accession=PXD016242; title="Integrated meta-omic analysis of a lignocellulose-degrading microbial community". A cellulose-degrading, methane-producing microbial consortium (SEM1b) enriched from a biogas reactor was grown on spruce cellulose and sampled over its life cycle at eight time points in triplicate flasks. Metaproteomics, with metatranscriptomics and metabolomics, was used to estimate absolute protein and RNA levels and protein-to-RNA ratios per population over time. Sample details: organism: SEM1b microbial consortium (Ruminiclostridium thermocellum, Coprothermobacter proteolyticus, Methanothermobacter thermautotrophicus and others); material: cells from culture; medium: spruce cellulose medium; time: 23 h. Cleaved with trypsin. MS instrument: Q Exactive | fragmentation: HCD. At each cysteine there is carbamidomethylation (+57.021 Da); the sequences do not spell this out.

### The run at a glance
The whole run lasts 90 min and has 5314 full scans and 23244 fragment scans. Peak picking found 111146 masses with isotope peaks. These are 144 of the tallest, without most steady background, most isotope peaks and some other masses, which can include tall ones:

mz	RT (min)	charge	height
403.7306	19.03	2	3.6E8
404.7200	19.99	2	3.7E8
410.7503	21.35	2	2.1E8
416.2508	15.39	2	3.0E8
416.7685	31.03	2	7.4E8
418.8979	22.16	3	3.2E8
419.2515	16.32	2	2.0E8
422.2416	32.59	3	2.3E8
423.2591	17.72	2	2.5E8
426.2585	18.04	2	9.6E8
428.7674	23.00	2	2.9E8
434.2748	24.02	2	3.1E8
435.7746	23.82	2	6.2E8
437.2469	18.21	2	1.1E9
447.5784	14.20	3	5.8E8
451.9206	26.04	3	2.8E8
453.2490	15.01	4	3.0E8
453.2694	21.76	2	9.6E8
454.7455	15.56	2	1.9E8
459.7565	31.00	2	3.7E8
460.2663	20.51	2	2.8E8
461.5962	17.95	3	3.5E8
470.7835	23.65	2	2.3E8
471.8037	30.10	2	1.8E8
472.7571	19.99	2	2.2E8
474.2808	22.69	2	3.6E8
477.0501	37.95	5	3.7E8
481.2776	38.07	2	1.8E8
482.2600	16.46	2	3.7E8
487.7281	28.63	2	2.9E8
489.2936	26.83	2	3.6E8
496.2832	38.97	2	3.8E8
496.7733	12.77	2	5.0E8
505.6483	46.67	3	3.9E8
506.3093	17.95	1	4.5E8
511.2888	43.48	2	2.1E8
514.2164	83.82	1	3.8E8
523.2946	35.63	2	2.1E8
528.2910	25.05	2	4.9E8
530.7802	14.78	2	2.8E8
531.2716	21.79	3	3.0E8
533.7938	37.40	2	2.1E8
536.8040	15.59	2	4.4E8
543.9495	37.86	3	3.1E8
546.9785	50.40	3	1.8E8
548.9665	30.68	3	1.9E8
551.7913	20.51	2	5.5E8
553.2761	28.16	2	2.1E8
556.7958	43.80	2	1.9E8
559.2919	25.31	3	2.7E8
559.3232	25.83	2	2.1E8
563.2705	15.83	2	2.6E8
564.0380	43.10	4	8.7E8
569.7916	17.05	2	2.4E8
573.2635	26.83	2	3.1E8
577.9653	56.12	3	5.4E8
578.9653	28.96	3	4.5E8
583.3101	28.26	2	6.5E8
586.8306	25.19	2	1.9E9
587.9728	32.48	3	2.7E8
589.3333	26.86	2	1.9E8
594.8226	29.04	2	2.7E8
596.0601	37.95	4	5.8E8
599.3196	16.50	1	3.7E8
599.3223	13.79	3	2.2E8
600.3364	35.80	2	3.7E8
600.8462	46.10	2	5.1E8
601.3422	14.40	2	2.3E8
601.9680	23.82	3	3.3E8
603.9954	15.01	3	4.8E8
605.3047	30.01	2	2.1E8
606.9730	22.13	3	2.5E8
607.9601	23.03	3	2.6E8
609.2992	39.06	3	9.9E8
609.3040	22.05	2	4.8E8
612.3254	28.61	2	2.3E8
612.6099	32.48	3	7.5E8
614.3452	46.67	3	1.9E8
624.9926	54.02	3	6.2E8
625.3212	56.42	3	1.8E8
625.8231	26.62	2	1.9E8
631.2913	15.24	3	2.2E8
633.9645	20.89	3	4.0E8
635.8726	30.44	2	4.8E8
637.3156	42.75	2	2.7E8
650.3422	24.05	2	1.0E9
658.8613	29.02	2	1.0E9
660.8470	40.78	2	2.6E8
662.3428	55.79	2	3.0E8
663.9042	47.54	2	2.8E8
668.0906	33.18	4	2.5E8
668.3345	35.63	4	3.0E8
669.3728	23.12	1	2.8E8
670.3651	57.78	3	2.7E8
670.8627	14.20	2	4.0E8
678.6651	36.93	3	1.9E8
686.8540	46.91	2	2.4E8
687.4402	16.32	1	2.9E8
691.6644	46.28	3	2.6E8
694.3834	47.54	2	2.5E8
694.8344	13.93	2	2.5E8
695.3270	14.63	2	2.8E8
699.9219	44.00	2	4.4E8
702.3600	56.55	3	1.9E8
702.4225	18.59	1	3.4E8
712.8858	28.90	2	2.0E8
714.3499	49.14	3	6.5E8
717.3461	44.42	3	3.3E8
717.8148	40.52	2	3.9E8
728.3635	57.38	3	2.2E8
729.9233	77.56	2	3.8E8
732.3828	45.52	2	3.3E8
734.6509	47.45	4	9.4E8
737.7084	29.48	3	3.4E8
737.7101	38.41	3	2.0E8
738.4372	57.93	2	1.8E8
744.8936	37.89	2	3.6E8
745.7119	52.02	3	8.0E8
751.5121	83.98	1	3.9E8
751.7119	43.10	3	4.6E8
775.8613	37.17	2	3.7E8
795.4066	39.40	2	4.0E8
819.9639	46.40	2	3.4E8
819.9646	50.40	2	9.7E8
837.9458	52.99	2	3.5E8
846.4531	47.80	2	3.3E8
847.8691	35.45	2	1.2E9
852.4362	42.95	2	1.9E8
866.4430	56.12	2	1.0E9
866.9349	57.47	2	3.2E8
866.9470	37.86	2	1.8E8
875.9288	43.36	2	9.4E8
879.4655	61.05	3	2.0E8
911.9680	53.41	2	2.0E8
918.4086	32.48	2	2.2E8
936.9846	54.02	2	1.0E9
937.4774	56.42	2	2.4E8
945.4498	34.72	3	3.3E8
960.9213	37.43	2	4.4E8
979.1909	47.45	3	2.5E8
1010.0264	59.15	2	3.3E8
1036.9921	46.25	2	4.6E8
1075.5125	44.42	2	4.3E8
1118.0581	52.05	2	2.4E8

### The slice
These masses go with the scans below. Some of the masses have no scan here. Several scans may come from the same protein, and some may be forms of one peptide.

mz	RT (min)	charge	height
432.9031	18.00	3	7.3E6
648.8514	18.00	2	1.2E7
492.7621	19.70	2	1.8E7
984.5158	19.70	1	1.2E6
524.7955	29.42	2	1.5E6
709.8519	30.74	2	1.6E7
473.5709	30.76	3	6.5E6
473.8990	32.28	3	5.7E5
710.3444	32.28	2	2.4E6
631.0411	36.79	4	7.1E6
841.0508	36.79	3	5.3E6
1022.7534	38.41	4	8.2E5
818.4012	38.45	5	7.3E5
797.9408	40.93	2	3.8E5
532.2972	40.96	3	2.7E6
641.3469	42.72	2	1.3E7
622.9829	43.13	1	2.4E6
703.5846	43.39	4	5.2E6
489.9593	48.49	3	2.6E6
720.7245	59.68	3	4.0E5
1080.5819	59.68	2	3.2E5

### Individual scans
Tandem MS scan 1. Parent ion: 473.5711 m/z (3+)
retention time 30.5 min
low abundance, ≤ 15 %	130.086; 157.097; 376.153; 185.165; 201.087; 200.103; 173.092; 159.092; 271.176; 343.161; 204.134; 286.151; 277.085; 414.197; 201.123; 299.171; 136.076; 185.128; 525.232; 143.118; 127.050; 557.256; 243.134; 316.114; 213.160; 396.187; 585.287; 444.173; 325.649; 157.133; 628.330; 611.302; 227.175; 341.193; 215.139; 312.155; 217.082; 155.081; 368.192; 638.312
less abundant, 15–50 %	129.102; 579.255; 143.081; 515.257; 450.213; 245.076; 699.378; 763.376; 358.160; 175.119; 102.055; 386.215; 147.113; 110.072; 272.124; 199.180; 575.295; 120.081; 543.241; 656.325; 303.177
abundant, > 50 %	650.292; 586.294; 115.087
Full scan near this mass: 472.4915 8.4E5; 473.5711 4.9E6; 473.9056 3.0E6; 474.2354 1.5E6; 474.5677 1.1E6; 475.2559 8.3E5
Likeliest peptide: AAGVDELIAEM[Oxidation]QR
Estimated probability: 99%
Peak assignments: 650.292 = y5, 586.294 = y5-CH4SO, 115.087 = a2, 579.255 = y4, 143.081 = b2, 515.257 = y4-CH4SO, 450.213 = y3, 699.378 = y6-CH4SO, 763.376 = y6, 358.160 = int. DEL, 175.119 = y1, 102.055 = imm. E, 386.215 = y3-CH4SO, 272.124 = int. GVD, 543.241 = b6, 656.325 = b7, 303.177 = y2, 200.103 = b3, 271.176 = a4, 343.161 = int. AGVD, 286.151 = y2-NH3, 414.197 = b5, 299.171 = b4, 525.232 = b6-H2O, 396.187 = b5-H2O, 325.649 = y5^2, 628.330 = a7, 638.312 = b7-H2O

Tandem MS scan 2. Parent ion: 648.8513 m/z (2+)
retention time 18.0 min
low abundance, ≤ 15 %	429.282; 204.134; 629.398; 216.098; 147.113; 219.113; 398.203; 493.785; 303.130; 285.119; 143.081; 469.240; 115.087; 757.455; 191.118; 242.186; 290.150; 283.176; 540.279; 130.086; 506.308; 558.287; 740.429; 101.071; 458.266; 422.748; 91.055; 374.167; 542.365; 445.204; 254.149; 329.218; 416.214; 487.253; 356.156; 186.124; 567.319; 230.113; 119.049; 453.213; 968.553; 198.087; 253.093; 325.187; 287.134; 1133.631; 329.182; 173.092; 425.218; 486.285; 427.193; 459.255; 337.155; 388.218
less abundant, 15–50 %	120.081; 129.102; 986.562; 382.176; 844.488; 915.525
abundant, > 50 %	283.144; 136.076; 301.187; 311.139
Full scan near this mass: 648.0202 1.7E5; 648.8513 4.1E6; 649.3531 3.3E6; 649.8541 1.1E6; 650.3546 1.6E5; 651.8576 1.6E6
Likeliest peptide: YFAASQSLKPGK
Estimated probability: 99%
Peak assignments: 283.144 = a2, 136.076 = imm. Y, 301.187 = y3, 311.139 = b2, 120.081 = imm. F, 129.102 = y1-H2O, 986.562 = y10, 382.176 = b3, 844.488 = y8, 915.525 = y9, 429.282 = y4, 204.134 = y2, 629.398 = y6, 216.098 = int. SQ, 147.113 = y1, 219.113 = int. FA, 493.785 = y10^2, 303.130 = int. SQS, 285.119 = int. SQS-H2O, 143.081 = int. AA, 115.087 = int. AA-CO, 757.455 = y7, 191.118 = int. FA-CO, 242.186 = int. LK, 290.150 = int. FAA, 283.176 = y3-H2O, 130.086 = y1-NH3, 740.429 = y7-NH3, 101.071 = imm. Q, 458.266 = y9^2, 422.748 = y8^2, 374.167 = int. ASQS, 542.365 = y5, 329.218 = int. SLK, 416.214 = int. SQSL, 186.124 = y2-H2O, 567.319 = y11^2, 230.113 = int. AAS, 453.213 = b4, 968.553 = y10-H2O, 198.087 = int. SQ-H2O, 287.134 = int. ASQ, 1133.631 = y11, 329.182 = int. QSL, 425.218 = a4

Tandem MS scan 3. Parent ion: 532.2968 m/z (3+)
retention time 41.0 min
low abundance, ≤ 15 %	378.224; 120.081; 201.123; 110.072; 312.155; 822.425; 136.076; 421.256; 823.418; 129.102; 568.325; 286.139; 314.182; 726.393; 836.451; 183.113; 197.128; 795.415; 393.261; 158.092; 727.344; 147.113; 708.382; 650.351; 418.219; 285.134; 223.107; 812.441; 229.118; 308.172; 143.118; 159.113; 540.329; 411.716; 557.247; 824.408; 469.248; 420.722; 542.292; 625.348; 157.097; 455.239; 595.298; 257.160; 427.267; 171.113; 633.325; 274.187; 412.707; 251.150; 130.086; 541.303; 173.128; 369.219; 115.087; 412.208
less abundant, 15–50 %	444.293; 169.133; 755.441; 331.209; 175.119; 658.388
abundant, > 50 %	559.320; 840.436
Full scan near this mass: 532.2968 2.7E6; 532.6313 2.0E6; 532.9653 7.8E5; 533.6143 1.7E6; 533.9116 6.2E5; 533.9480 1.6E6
Likeliest peptide: LGLHFGTNPVDLGVR
Estimated probability: 99%
Peak assignments: 559.320 = y5, 840.436 = b8, 444.293 = y4, 169.133 = int. PV-CO, 755.441 = y7, 331.209 = y3, 175.119 = y1, 658.388 = y6, 378.224 = y7^2, 120.081 = imm. F, 201.123 = int. DL-CO, 110.072 = imm. H, 312.155 = int. PVD, 822.425 = b8-H2O, 421.256 = b4, 129.102 = int. GV-CO, 568.325 = b5, 286.139 = int. DLG, 314.182 = y3-NH3, 726.393 = b7, 197.128 = int. PV, 393.261 = a4, 158.092 = y1-NH3, 708.382 = b7-H2O, 285.134 = int. HF, 812.441 = a8, 229.118 = int. DL, 308.172 = int. GLH, 143.118 = a2, 540.329 = a5, 411.716 = b8-H2O^2, 469.248 = b9^2, 420.722 = b8^2, 542.292 = y5-NH3, 625.348 = b6, 157.097 = int. GV, 455.239 = int. GLHF, 257.160 = y2-NH3, 427.267 = y4-NH3, 171.113 = b2, 274.187 = y2, 251.150 = int. LH, 369.219 = y7-H2O^2, 412.208 = b8-NH3^2

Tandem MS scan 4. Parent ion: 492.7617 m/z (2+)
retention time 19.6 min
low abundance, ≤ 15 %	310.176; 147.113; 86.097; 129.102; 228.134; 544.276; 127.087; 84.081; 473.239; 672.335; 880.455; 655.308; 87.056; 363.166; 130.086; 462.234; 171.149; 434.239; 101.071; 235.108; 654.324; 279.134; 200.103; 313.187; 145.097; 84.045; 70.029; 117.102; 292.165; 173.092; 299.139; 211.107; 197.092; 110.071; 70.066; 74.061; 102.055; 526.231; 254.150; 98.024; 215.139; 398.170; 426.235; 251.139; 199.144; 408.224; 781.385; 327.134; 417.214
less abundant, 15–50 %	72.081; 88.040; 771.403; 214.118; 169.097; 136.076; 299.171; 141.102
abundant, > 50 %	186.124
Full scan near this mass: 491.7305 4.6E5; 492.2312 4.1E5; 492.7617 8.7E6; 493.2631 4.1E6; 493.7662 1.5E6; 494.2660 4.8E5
Likeliest peptide: NVVQAYYK
Estimated probability: 99%
Peak assignments: 186.124 = a2, 72.081 = imm. V, 771.403 = y6, 214.118 = b2, 136.076 = imm. Y, 299.171 = int. VQA, 310.176 = y2, 147.113 = y1, 129.102 = y1-H2O, 228.134 = int. VQ, 544.276 = y4, 84.081 = imm. K-NH3, 473.239 = y3, 672.335 = y5, 655.308 = y5-NH3, 87.056 = a1, 363.166 = int. QAY, 130.086 = y1-NH3, 462.234 = int. VQAY, 171.149 = int. VV-CO, 101.071 = imm. Q, 235.108 = int. AY, 200.103 = int. QA, 313.187 = b3, 84.045 = imm. Q-NH3, 292.165 = y2-H2O, 299.139 = int. YY-CO, 197.092 = b2-NH3, 526.231 = int. QAYY, 398.170 = int. AYY, 199.144 = int. VV, 327.134 = int. YY

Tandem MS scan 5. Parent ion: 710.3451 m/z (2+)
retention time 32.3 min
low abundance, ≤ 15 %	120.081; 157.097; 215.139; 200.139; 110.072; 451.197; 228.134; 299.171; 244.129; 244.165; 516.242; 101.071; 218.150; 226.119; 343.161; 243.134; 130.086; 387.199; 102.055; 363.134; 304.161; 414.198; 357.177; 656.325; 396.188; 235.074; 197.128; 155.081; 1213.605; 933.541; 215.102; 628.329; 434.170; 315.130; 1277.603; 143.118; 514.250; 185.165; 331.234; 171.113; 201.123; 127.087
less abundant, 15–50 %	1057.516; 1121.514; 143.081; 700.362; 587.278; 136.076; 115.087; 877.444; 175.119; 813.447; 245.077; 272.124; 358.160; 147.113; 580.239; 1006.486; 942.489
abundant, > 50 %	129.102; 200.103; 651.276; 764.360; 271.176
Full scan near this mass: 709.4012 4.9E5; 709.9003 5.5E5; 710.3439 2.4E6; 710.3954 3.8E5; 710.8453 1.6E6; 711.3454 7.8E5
Against scan 1, the neutral mass is about 0.98 Da heavier. Recurring here: that scan's b2, b3, b4, b5, b7 and y1. Shifted by that mass: scan 1's y2 to 304.161, y3 to 451.197, y4 to 580.239, y5 to 651.276, y6 to 764.360.
Likeliest peptide: AAGVDELIAEM[Oxidation]Q[Deamidated]R
Estimated probability: 99%
Peak assignments: 200.103 = b3, 651.276 = y5, 764.360 = y6, 271.176 = a4, 1057.516 = y9-CH4SO, 1121.514 = y9, 143.081 = b2, 700.362 = y6-CH4SO, 587.278 = y5-CH4SO, 115.087 = a2, 877.444 = y7, 175.119 = y1, 813.447 = y7-CH4SO, 272.124 = int. GVD, 358.160 = int. DEL, 580.239 = y4, 1006.486 = y8, 942.489 = y8-CH4SO, 451.197 = y3, 228.134 = int. AGV, 299.171 = b4, 516.242 = y4-CH4SO, 343.161 = int. AGVD, 387.199 = y3-CH4SO, 102.055 = imm. E, 304.161 = y2, 414.198 = b5, 656.325 = b7, 396.188 = b5-H2O, 1213.605 = y11-CH4SO, 628.329 = a7, 434.170 = y3-NH3, 1277.603 = y11

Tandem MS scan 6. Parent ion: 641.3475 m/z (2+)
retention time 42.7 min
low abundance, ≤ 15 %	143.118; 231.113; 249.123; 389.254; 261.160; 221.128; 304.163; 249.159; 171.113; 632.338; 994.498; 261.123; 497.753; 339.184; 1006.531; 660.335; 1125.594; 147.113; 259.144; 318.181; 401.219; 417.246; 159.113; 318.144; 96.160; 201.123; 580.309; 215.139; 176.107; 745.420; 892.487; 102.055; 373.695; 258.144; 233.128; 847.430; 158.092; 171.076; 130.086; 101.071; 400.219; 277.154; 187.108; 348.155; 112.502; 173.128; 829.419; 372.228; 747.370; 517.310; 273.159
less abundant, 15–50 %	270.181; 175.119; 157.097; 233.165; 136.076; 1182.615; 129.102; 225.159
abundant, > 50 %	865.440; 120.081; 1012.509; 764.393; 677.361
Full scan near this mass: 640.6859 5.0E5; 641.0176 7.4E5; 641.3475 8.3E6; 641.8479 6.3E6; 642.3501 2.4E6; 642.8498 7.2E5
Likeliest peptide: VGLFTSPYLER
Estimated probability: 99%
Peak assignments: 865.440 = b8, 120.081 = imm. F, 1012.509 = y8, 764.393 = y6, 677.361 = y5, 270.181 = b3, 175.119 = y1, 157.097 = b2, 233.165 = int. LF-CO, 136.076 = imm. Y, 1182.615 = y10, 129.102 = a2, 143.118 = int. GL-CO, 231.113 = int. FT-H2O, 249.123 = int. FT, 389.254 = a4, 261.160 = int. LF, 221.128 = int. FT-CO, 304.163 = y2, 249.159 = int. YL-CO, 171.113 = int. GL, 632.338 = precursor-H2O^2, 994.498 = y8-H2O, 261.123 = int. PY, 497.753 = y8-H2O^2, 339.184 = y5^2, 660.335 = y5-NH3, 1125.594 = y9, 318.181 = int. GLF, 417.246 = b4, 580.309 = y4, 102.055 = imm. E, 373.695 = y6-H2O^2, 233.128 = int. PY-CO, 847.430 = b8-H2O, 158.092 = y1-NH3, 400.219 = y3-NH3, 277.154 = int. YL, 348.155 = int. SPY, 747.370 = y6-NH3

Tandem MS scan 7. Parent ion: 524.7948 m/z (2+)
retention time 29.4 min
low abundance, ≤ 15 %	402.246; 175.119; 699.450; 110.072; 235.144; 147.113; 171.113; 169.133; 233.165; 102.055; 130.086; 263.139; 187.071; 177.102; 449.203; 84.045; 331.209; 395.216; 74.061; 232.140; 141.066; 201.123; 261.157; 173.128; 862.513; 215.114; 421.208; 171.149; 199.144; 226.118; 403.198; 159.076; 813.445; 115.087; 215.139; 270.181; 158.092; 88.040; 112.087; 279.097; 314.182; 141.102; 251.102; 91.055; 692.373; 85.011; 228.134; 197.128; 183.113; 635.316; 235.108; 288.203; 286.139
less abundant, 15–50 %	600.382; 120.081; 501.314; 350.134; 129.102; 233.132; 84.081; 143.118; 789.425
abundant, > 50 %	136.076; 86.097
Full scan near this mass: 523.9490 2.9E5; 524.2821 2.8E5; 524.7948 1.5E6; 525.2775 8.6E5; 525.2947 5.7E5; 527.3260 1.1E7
Likeliest peptide: ADYVVVAVGR
Estimated probability: 99%
Peak assignments: 136.076 = imm. Y, 600.382 = y6, 501.314 = y5, 350.134 = b3, 143.118 = int. VA-CO, 402.246 = y4, 175.119 = y1, 699.450 = y7, 235.144 = int. YV-CO, 171.113 = int. VA, 263.139 = int. YV, 187.071 = b2, 449.203 = b4, 331.209 = y3, 232.140 = y2, 862.513 = y8, 215.114 = y2-NH3, 421.208 = a4, 171.149 = int. VV-CO, 199.144 = int. VV, 159.076 = a2, 270.181 = int. VVA, 158.092 = y1-NH3, 88.040 = imm. D, 112.087 = imm. R-NH3, 279.097 = int. DY, 314.182 = y3-NH3, 251.102 = int. DY-CO, 228.134 = int. AVG

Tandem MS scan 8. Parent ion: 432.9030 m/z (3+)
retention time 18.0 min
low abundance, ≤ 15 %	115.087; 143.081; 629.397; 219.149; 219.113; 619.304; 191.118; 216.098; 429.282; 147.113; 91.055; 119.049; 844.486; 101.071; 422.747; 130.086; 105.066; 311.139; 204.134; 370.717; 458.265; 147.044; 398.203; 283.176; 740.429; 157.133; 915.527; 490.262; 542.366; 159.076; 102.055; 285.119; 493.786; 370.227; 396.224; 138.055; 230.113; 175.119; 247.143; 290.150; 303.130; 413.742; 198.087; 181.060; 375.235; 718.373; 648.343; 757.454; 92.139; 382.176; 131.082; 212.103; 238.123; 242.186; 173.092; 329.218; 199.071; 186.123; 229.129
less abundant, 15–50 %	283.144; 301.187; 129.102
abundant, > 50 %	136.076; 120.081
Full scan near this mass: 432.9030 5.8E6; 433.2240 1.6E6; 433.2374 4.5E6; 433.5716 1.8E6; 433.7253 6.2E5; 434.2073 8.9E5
The same neutral mass as scan 2, in a different charge state and at about the same time. The peaks in common include that scan's y5, y6, y7, y8, y8^2, y9, y9^2 and y10^2.
Likeliest peptide: YFAASQSLKPGK
Estimated probability: 99%
Peak assignments: 136.076 = imm. Y, 120.081 = imm. F, 283.144 = a2, 301.187 = y3, 129.102 = y1-H2O, 115.087 = int. AA-CO, 143.081 = int. AA, 629.397 = y6, 219.113 = int. FA, 191.118 = int. FA-CO, 216.098 = int. SQ, 429.282 = y4, 147.113 = y1, 844.486 = y8, 101.071 = imm. Q, 422.747 = y8^2, 130.086 = y1-NH3, 311.139 = b2, 204.134 = y2, 370.717 = y7-NH3^2, 458.265 = y9^2, 283.176 = y3-H2O, 740.429 = y7-NH3, 915.527 = y9, 542.366 = y5, 159.076 = int. AS, 285.119 = int. SQS-H2O, 493.786 = y10^2, 370.227 = y7-H2O^2, 230.113 = int. AAS, 290.150 = int. FAA, 303.130 = int. SQS, 413.742 = y8-H2O^2, 198.087 = int. SQ-H2O, 757.454 = y7, 382.176 = b3, 131.082 = int. AS-CO, 212.103 = int. AAS-H2O, 242.186 = int. LK, 329.218 = int. SLK, 186.123 = y2-H2O

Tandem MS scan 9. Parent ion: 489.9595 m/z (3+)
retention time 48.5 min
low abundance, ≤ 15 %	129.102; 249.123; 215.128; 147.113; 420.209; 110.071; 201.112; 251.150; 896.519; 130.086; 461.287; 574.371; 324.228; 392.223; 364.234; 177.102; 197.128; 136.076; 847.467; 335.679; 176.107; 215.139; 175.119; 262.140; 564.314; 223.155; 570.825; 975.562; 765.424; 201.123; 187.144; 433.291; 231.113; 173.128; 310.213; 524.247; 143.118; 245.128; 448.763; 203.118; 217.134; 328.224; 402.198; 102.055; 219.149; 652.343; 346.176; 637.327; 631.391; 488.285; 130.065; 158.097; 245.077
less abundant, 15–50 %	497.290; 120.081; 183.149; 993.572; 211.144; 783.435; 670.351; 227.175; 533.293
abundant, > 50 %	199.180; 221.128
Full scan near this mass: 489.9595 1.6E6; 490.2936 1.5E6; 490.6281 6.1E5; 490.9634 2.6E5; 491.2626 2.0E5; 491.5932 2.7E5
Likeliest peptide: LITFPIIHLGTDK
Estimated probability: 99%
Peak assignments: 199.180 = a2, 221.128 = int. TF-CO, 497.290 = y9^2, 120.081 = imm. F, 183.149 = int. PI-CO, 993.572 = y9, 211.144 = int. PI, 783.435 = y7, 670.351 = y6, 227.175 = b2, 533.293 = y5, 129.102 = y1-H2O, 249.123 = int. TF, 147.113 = y1, 420.209 = y4, 110.071 = imm. H, 251.150 = int. IH, 896.519 = y8, 130.086 = y1-NH3, 461.287 = int. PIIH, 574.371 = int. PIIHL, 324.228 = int. PII, 392.223 = y7^2, 364.234 = int. IIH, 197.128 = int. IT-H2O, 335.679 = y6^2, 215.139 = int. IT, 262.140 = y2, 223.155 = int. IH-CO, 570.825 = y10^2, 975.562 = y9-H2O, 765.424 = y7-H2O, 187.144 = int. IT-CO, 231.113 = int. TF-H2O, 310.213 = b3-H2O, 245.128 = int. FP, 448.763 = y8^2, 217.134 = int. FP-CO, 328.224 = b3, 402.198 = y4-H2O, 652.343 = y6-H2O, 346.176 = int. TFP, 631.391 = int. PIIHLG, 488.285 = y9-H2O^2

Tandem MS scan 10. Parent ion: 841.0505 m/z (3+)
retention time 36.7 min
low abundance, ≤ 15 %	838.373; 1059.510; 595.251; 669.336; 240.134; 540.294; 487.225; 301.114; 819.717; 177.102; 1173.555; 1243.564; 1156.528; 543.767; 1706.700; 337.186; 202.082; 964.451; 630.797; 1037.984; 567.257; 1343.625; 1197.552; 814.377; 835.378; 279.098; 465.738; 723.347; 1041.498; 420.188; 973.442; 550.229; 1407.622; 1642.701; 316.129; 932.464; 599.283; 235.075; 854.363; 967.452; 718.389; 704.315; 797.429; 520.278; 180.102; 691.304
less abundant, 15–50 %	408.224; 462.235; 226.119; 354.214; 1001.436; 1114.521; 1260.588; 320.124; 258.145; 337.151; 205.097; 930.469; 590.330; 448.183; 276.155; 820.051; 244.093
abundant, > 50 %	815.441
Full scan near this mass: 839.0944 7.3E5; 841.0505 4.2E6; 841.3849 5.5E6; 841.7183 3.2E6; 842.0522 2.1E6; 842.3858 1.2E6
Likeliest peptide: FGDQFKDYLM[Oxidation]SNEDPQKWEK
Estimated probability: 99%
Peak assignments: 815.441 = y6, 408.224 = y6^2, 462.235 = y3, 226.119 = int. PQ, 354.214 = int. PQK, 1001.436 = b8, 1114.521 = b9, 1260.588 = y10, 320.124 = b3, 258.145 = y2-H2O, 205.097 = b2, 930.469 = y7, 590.330 = y4, 448.183 = b4, 276.155 = y2, 820.051 = precursor-CH4SO^3 isotope, 244.093 = int. DQ, 838.373 = b7, 1059.510 = y8, 595.251 = b5, 669.336 = int. PQKWE, 540.294 = int. PQKW, 301.114 = int. GDQ, 819.717 = precursor-CH4SO^3, 177.102 = a2, 1173.555 = y9, 1156.528 = y9-NH3, 1706.700 = b14, 202.082 = int. SN, 630.797 = y10^2, 567.257 = a5, 1343.625 = y11-CH4SO, 1197.552 = b10-CH4SO, 835.378 = precursor-NH3^3, 279.098 = int. DY, 465.738 = y7^2, 723.347 = b6, 1041.498 = y8-H2O, 420.188 = a4, 973.442 = a8, 1407.622 = y11, 1642.701 = b14-CH4SO, 316.129 = int. WE, 235.075 = int. M[Oxidation]S, 718.389 = y5, 704.315 = y11^2, 797.429 = y6-H2O, 520.278 = int. KDYL

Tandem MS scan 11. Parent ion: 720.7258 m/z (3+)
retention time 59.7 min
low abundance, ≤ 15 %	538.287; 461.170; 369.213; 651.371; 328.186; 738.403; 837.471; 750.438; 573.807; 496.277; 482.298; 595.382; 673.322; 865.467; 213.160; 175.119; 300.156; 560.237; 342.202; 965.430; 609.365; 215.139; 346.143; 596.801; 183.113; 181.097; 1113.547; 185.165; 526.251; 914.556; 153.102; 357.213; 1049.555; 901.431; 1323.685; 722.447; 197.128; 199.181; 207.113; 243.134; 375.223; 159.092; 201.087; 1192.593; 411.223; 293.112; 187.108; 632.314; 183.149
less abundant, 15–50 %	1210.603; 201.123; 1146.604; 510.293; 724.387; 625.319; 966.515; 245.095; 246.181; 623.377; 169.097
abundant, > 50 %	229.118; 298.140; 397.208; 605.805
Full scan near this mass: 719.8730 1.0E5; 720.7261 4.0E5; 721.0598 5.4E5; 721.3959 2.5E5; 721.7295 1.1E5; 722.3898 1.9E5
Likeliest peptide: VEVPAEVLLPM[Oxidation]TDVLYEVK
Estimated probability: 99%
Peak assignments: 229.118 = b2, 298.140 = int. PAE, 397.208 = int. EVPA, 605.805 = y10^2, 1210.603 = y10, 201.123 = a2, 1146.604 = y10-CH4SO, 510.293 = int. PAEVL, 724.387 = b7, 625.319 = b6, 966.515 = y8, 245.095 = int. PM[Oxidation], 246.181 = y2, 623.377 = int. PAEVLL, 169.097 = int. PA, 538.287 = y4, 461.170 = int. PM[Oxidation]TD, 651.371 = y5, 328.186 = b3, 837.471 = b8, 750.438 = y6, 573.807 = y10-CH4SO^2, 496.277 = b5, 673.322 = int. PM[Oxidation]TDVL, 865.467 = y7, 213.160 = int. VL, 300.156 = int. AEV, 560.237 = int. PM[Oxidation]TDV, 342.202 = int. EVL, 346.143 = int. PM[Oxidation]T, 596.801 = y10-H2O^2, 1113.547 = y9, 185.165 = int. VL-CO, 357.213 = y3-H2O, 1049.555 = y9-CH4SO, 1323.685 = y11, 197.128 = int. VP, 375.223 = y3, 201.087 = int. AE, 1192.593 = y10-H2O, 293.112 = int. YE

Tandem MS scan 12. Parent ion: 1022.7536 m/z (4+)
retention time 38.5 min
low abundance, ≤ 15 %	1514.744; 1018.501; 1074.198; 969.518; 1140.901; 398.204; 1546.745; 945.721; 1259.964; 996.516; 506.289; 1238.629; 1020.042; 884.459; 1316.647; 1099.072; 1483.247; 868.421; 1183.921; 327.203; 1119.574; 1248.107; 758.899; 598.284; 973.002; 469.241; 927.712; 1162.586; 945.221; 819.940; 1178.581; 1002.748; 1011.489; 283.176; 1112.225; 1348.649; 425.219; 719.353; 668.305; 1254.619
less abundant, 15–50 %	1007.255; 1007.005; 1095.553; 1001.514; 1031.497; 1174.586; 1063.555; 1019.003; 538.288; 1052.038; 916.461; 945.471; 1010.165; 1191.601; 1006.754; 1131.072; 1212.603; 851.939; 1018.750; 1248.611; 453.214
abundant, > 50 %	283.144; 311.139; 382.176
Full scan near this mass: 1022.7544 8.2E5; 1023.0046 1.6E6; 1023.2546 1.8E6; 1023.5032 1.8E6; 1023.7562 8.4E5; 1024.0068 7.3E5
Likeliest peptide: YFAASQSLKPGKDAEMSATTGIEWVQVDVTRPVM[Oxidation]SNR selected as M+2
Estimated probability: 85%
Peak assignments: 283.144 = a2, 311.139 = b2, 382.176 = b3, 1001.514 = y17^2, 538.288 = y9^2, 1052.038 = y18^2, 916.461 = y15^2, 851.939 = y14^2, 453.214 = b4, 969.518 = y17-CH4SO^2, 398.204 = int. PGKD, 1546.745 = b29-H2O^2, 996.516 = b9, 506.289 = y9-CH4SO^2, 1020.042 = y18-CH4SO^2, 884.459 = y15-CH4SO^2, 868.421 = b8, 327.203 = int. VQV, 758.899 = y13^2, 598.284 = int. PGKDAE, 973.002 = y16^2, 469.241 = int. PGKDA, 819.940 = y14-CH4SO^2, 283.176 = int. KPG, 425.219 = a4, 719.353 = y6, 668.305 = b6

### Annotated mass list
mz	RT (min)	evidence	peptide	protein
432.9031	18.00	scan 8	YFAASQSLKPGK	Extracellular solute-binding protein family 1 (L7VS50)
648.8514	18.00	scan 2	YFAASQSLKPGK	Extracellular solute-binding protein family 1 (L7VS50)
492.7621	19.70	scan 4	NVVQAYYK	Extracellular solute-binding protein family 1 (L7VS50)
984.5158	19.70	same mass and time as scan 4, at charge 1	NVVQAYYK	Extracellular solute-binding protein family 1 (L7VS50)
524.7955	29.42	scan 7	ADYVVVAVGR	NAD(FAD)-utilizing dehydrogenase (B5Y8A6)
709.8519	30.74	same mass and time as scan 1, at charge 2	AAGVDELIAEM[Oxidation]QR	Extracellular solute-binding protein family 1 (L7VS50)
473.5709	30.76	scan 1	AAGVDELIAEM[Oxidation]QR	Extracellular solute-binding protein family 1 (L7VS50)
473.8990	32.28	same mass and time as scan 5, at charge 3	AAGVDELIAEM[Oxidation]Q[Deamidated]R	Extracellular solute-binding protein family 1 (L7VS50)
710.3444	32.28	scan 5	AAGVDELIAEM[Oxidation]Q[Deamidated]R	Extracellular solute-binding protein family 1 (L7VS50)
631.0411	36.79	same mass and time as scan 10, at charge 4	FGDQFKDYLM[Oxidation]SNEDPQKWEK	Extracellular solute-binding protein family 1 (L7VS50)
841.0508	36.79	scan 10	FGDQFKDYLM[Oxidation]SNEDPQKWEK	Extracellular solute-binding protein family 1 (L7VS50)
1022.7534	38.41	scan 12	YFAASQSLKPGKDAEMSATTGIEWVQVDVTRPVM[Oxidation]SNR selected as M+2	Extracellular solute-binding protein family 1 (L7VS50)
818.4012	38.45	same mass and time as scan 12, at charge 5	YFAASQSLKPGKDAEMSATTGIEWVQVDVTRPVM[Oxidation]SNR selected as M+2	Extracellular solute-binding protein family 1 (L7VS50)
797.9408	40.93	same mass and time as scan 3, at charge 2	LGLHFGTNPVDLGVR	NAD(FAD)-utilizing dehydrogenase (B5Y8A6)
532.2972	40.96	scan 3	LGLHFGTNPVDLGVR	NAD(FAD)-utilizing dehydrogenase (B5Y8A6)
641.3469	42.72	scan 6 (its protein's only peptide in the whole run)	VGLFTSPYLER	Dihydrofolate synthase/folylpolyglutamate synthase (A0A1H3BCX9) (rests on one peptide)
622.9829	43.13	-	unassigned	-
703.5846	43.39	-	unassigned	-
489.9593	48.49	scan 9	LITFPIIHLGTDK	NAD(FAD)-utilizing dehydrogenase (B5Y8A6)
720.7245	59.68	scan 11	VEVPAEVLLPM[Oxidation]TDVLYEVK	NAD(FAD)-utilizing dehydrogenase (B5Y8A6)
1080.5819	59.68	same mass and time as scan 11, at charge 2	VEVPAEVLLPM[Oxidation]TDVLYEVK	NAD(FAD)-utilizing dehydrogenase (B5Y8A6)

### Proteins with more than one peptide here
- Scans 1, 2, 4, 5, 8, 10 and 12: 5 peptides of Extracellular solute-binding protein family 1 (Cst_c26520, L7VS50, Thermoclostridium stercorarium). These scans cover residues 298-334, 405-424, 456-463 and 485-497 of its 508 residues.
- Scans 3, 7, 9 and 11: 4 peptides of NAD(FAD)-utilizing dehydrogenase (COPRO5265_0654, B5Y8A6, Coprothermobacter proteolyticus). These scans cover residues 136-148, 196-205 and 218-251 of its 459 residues.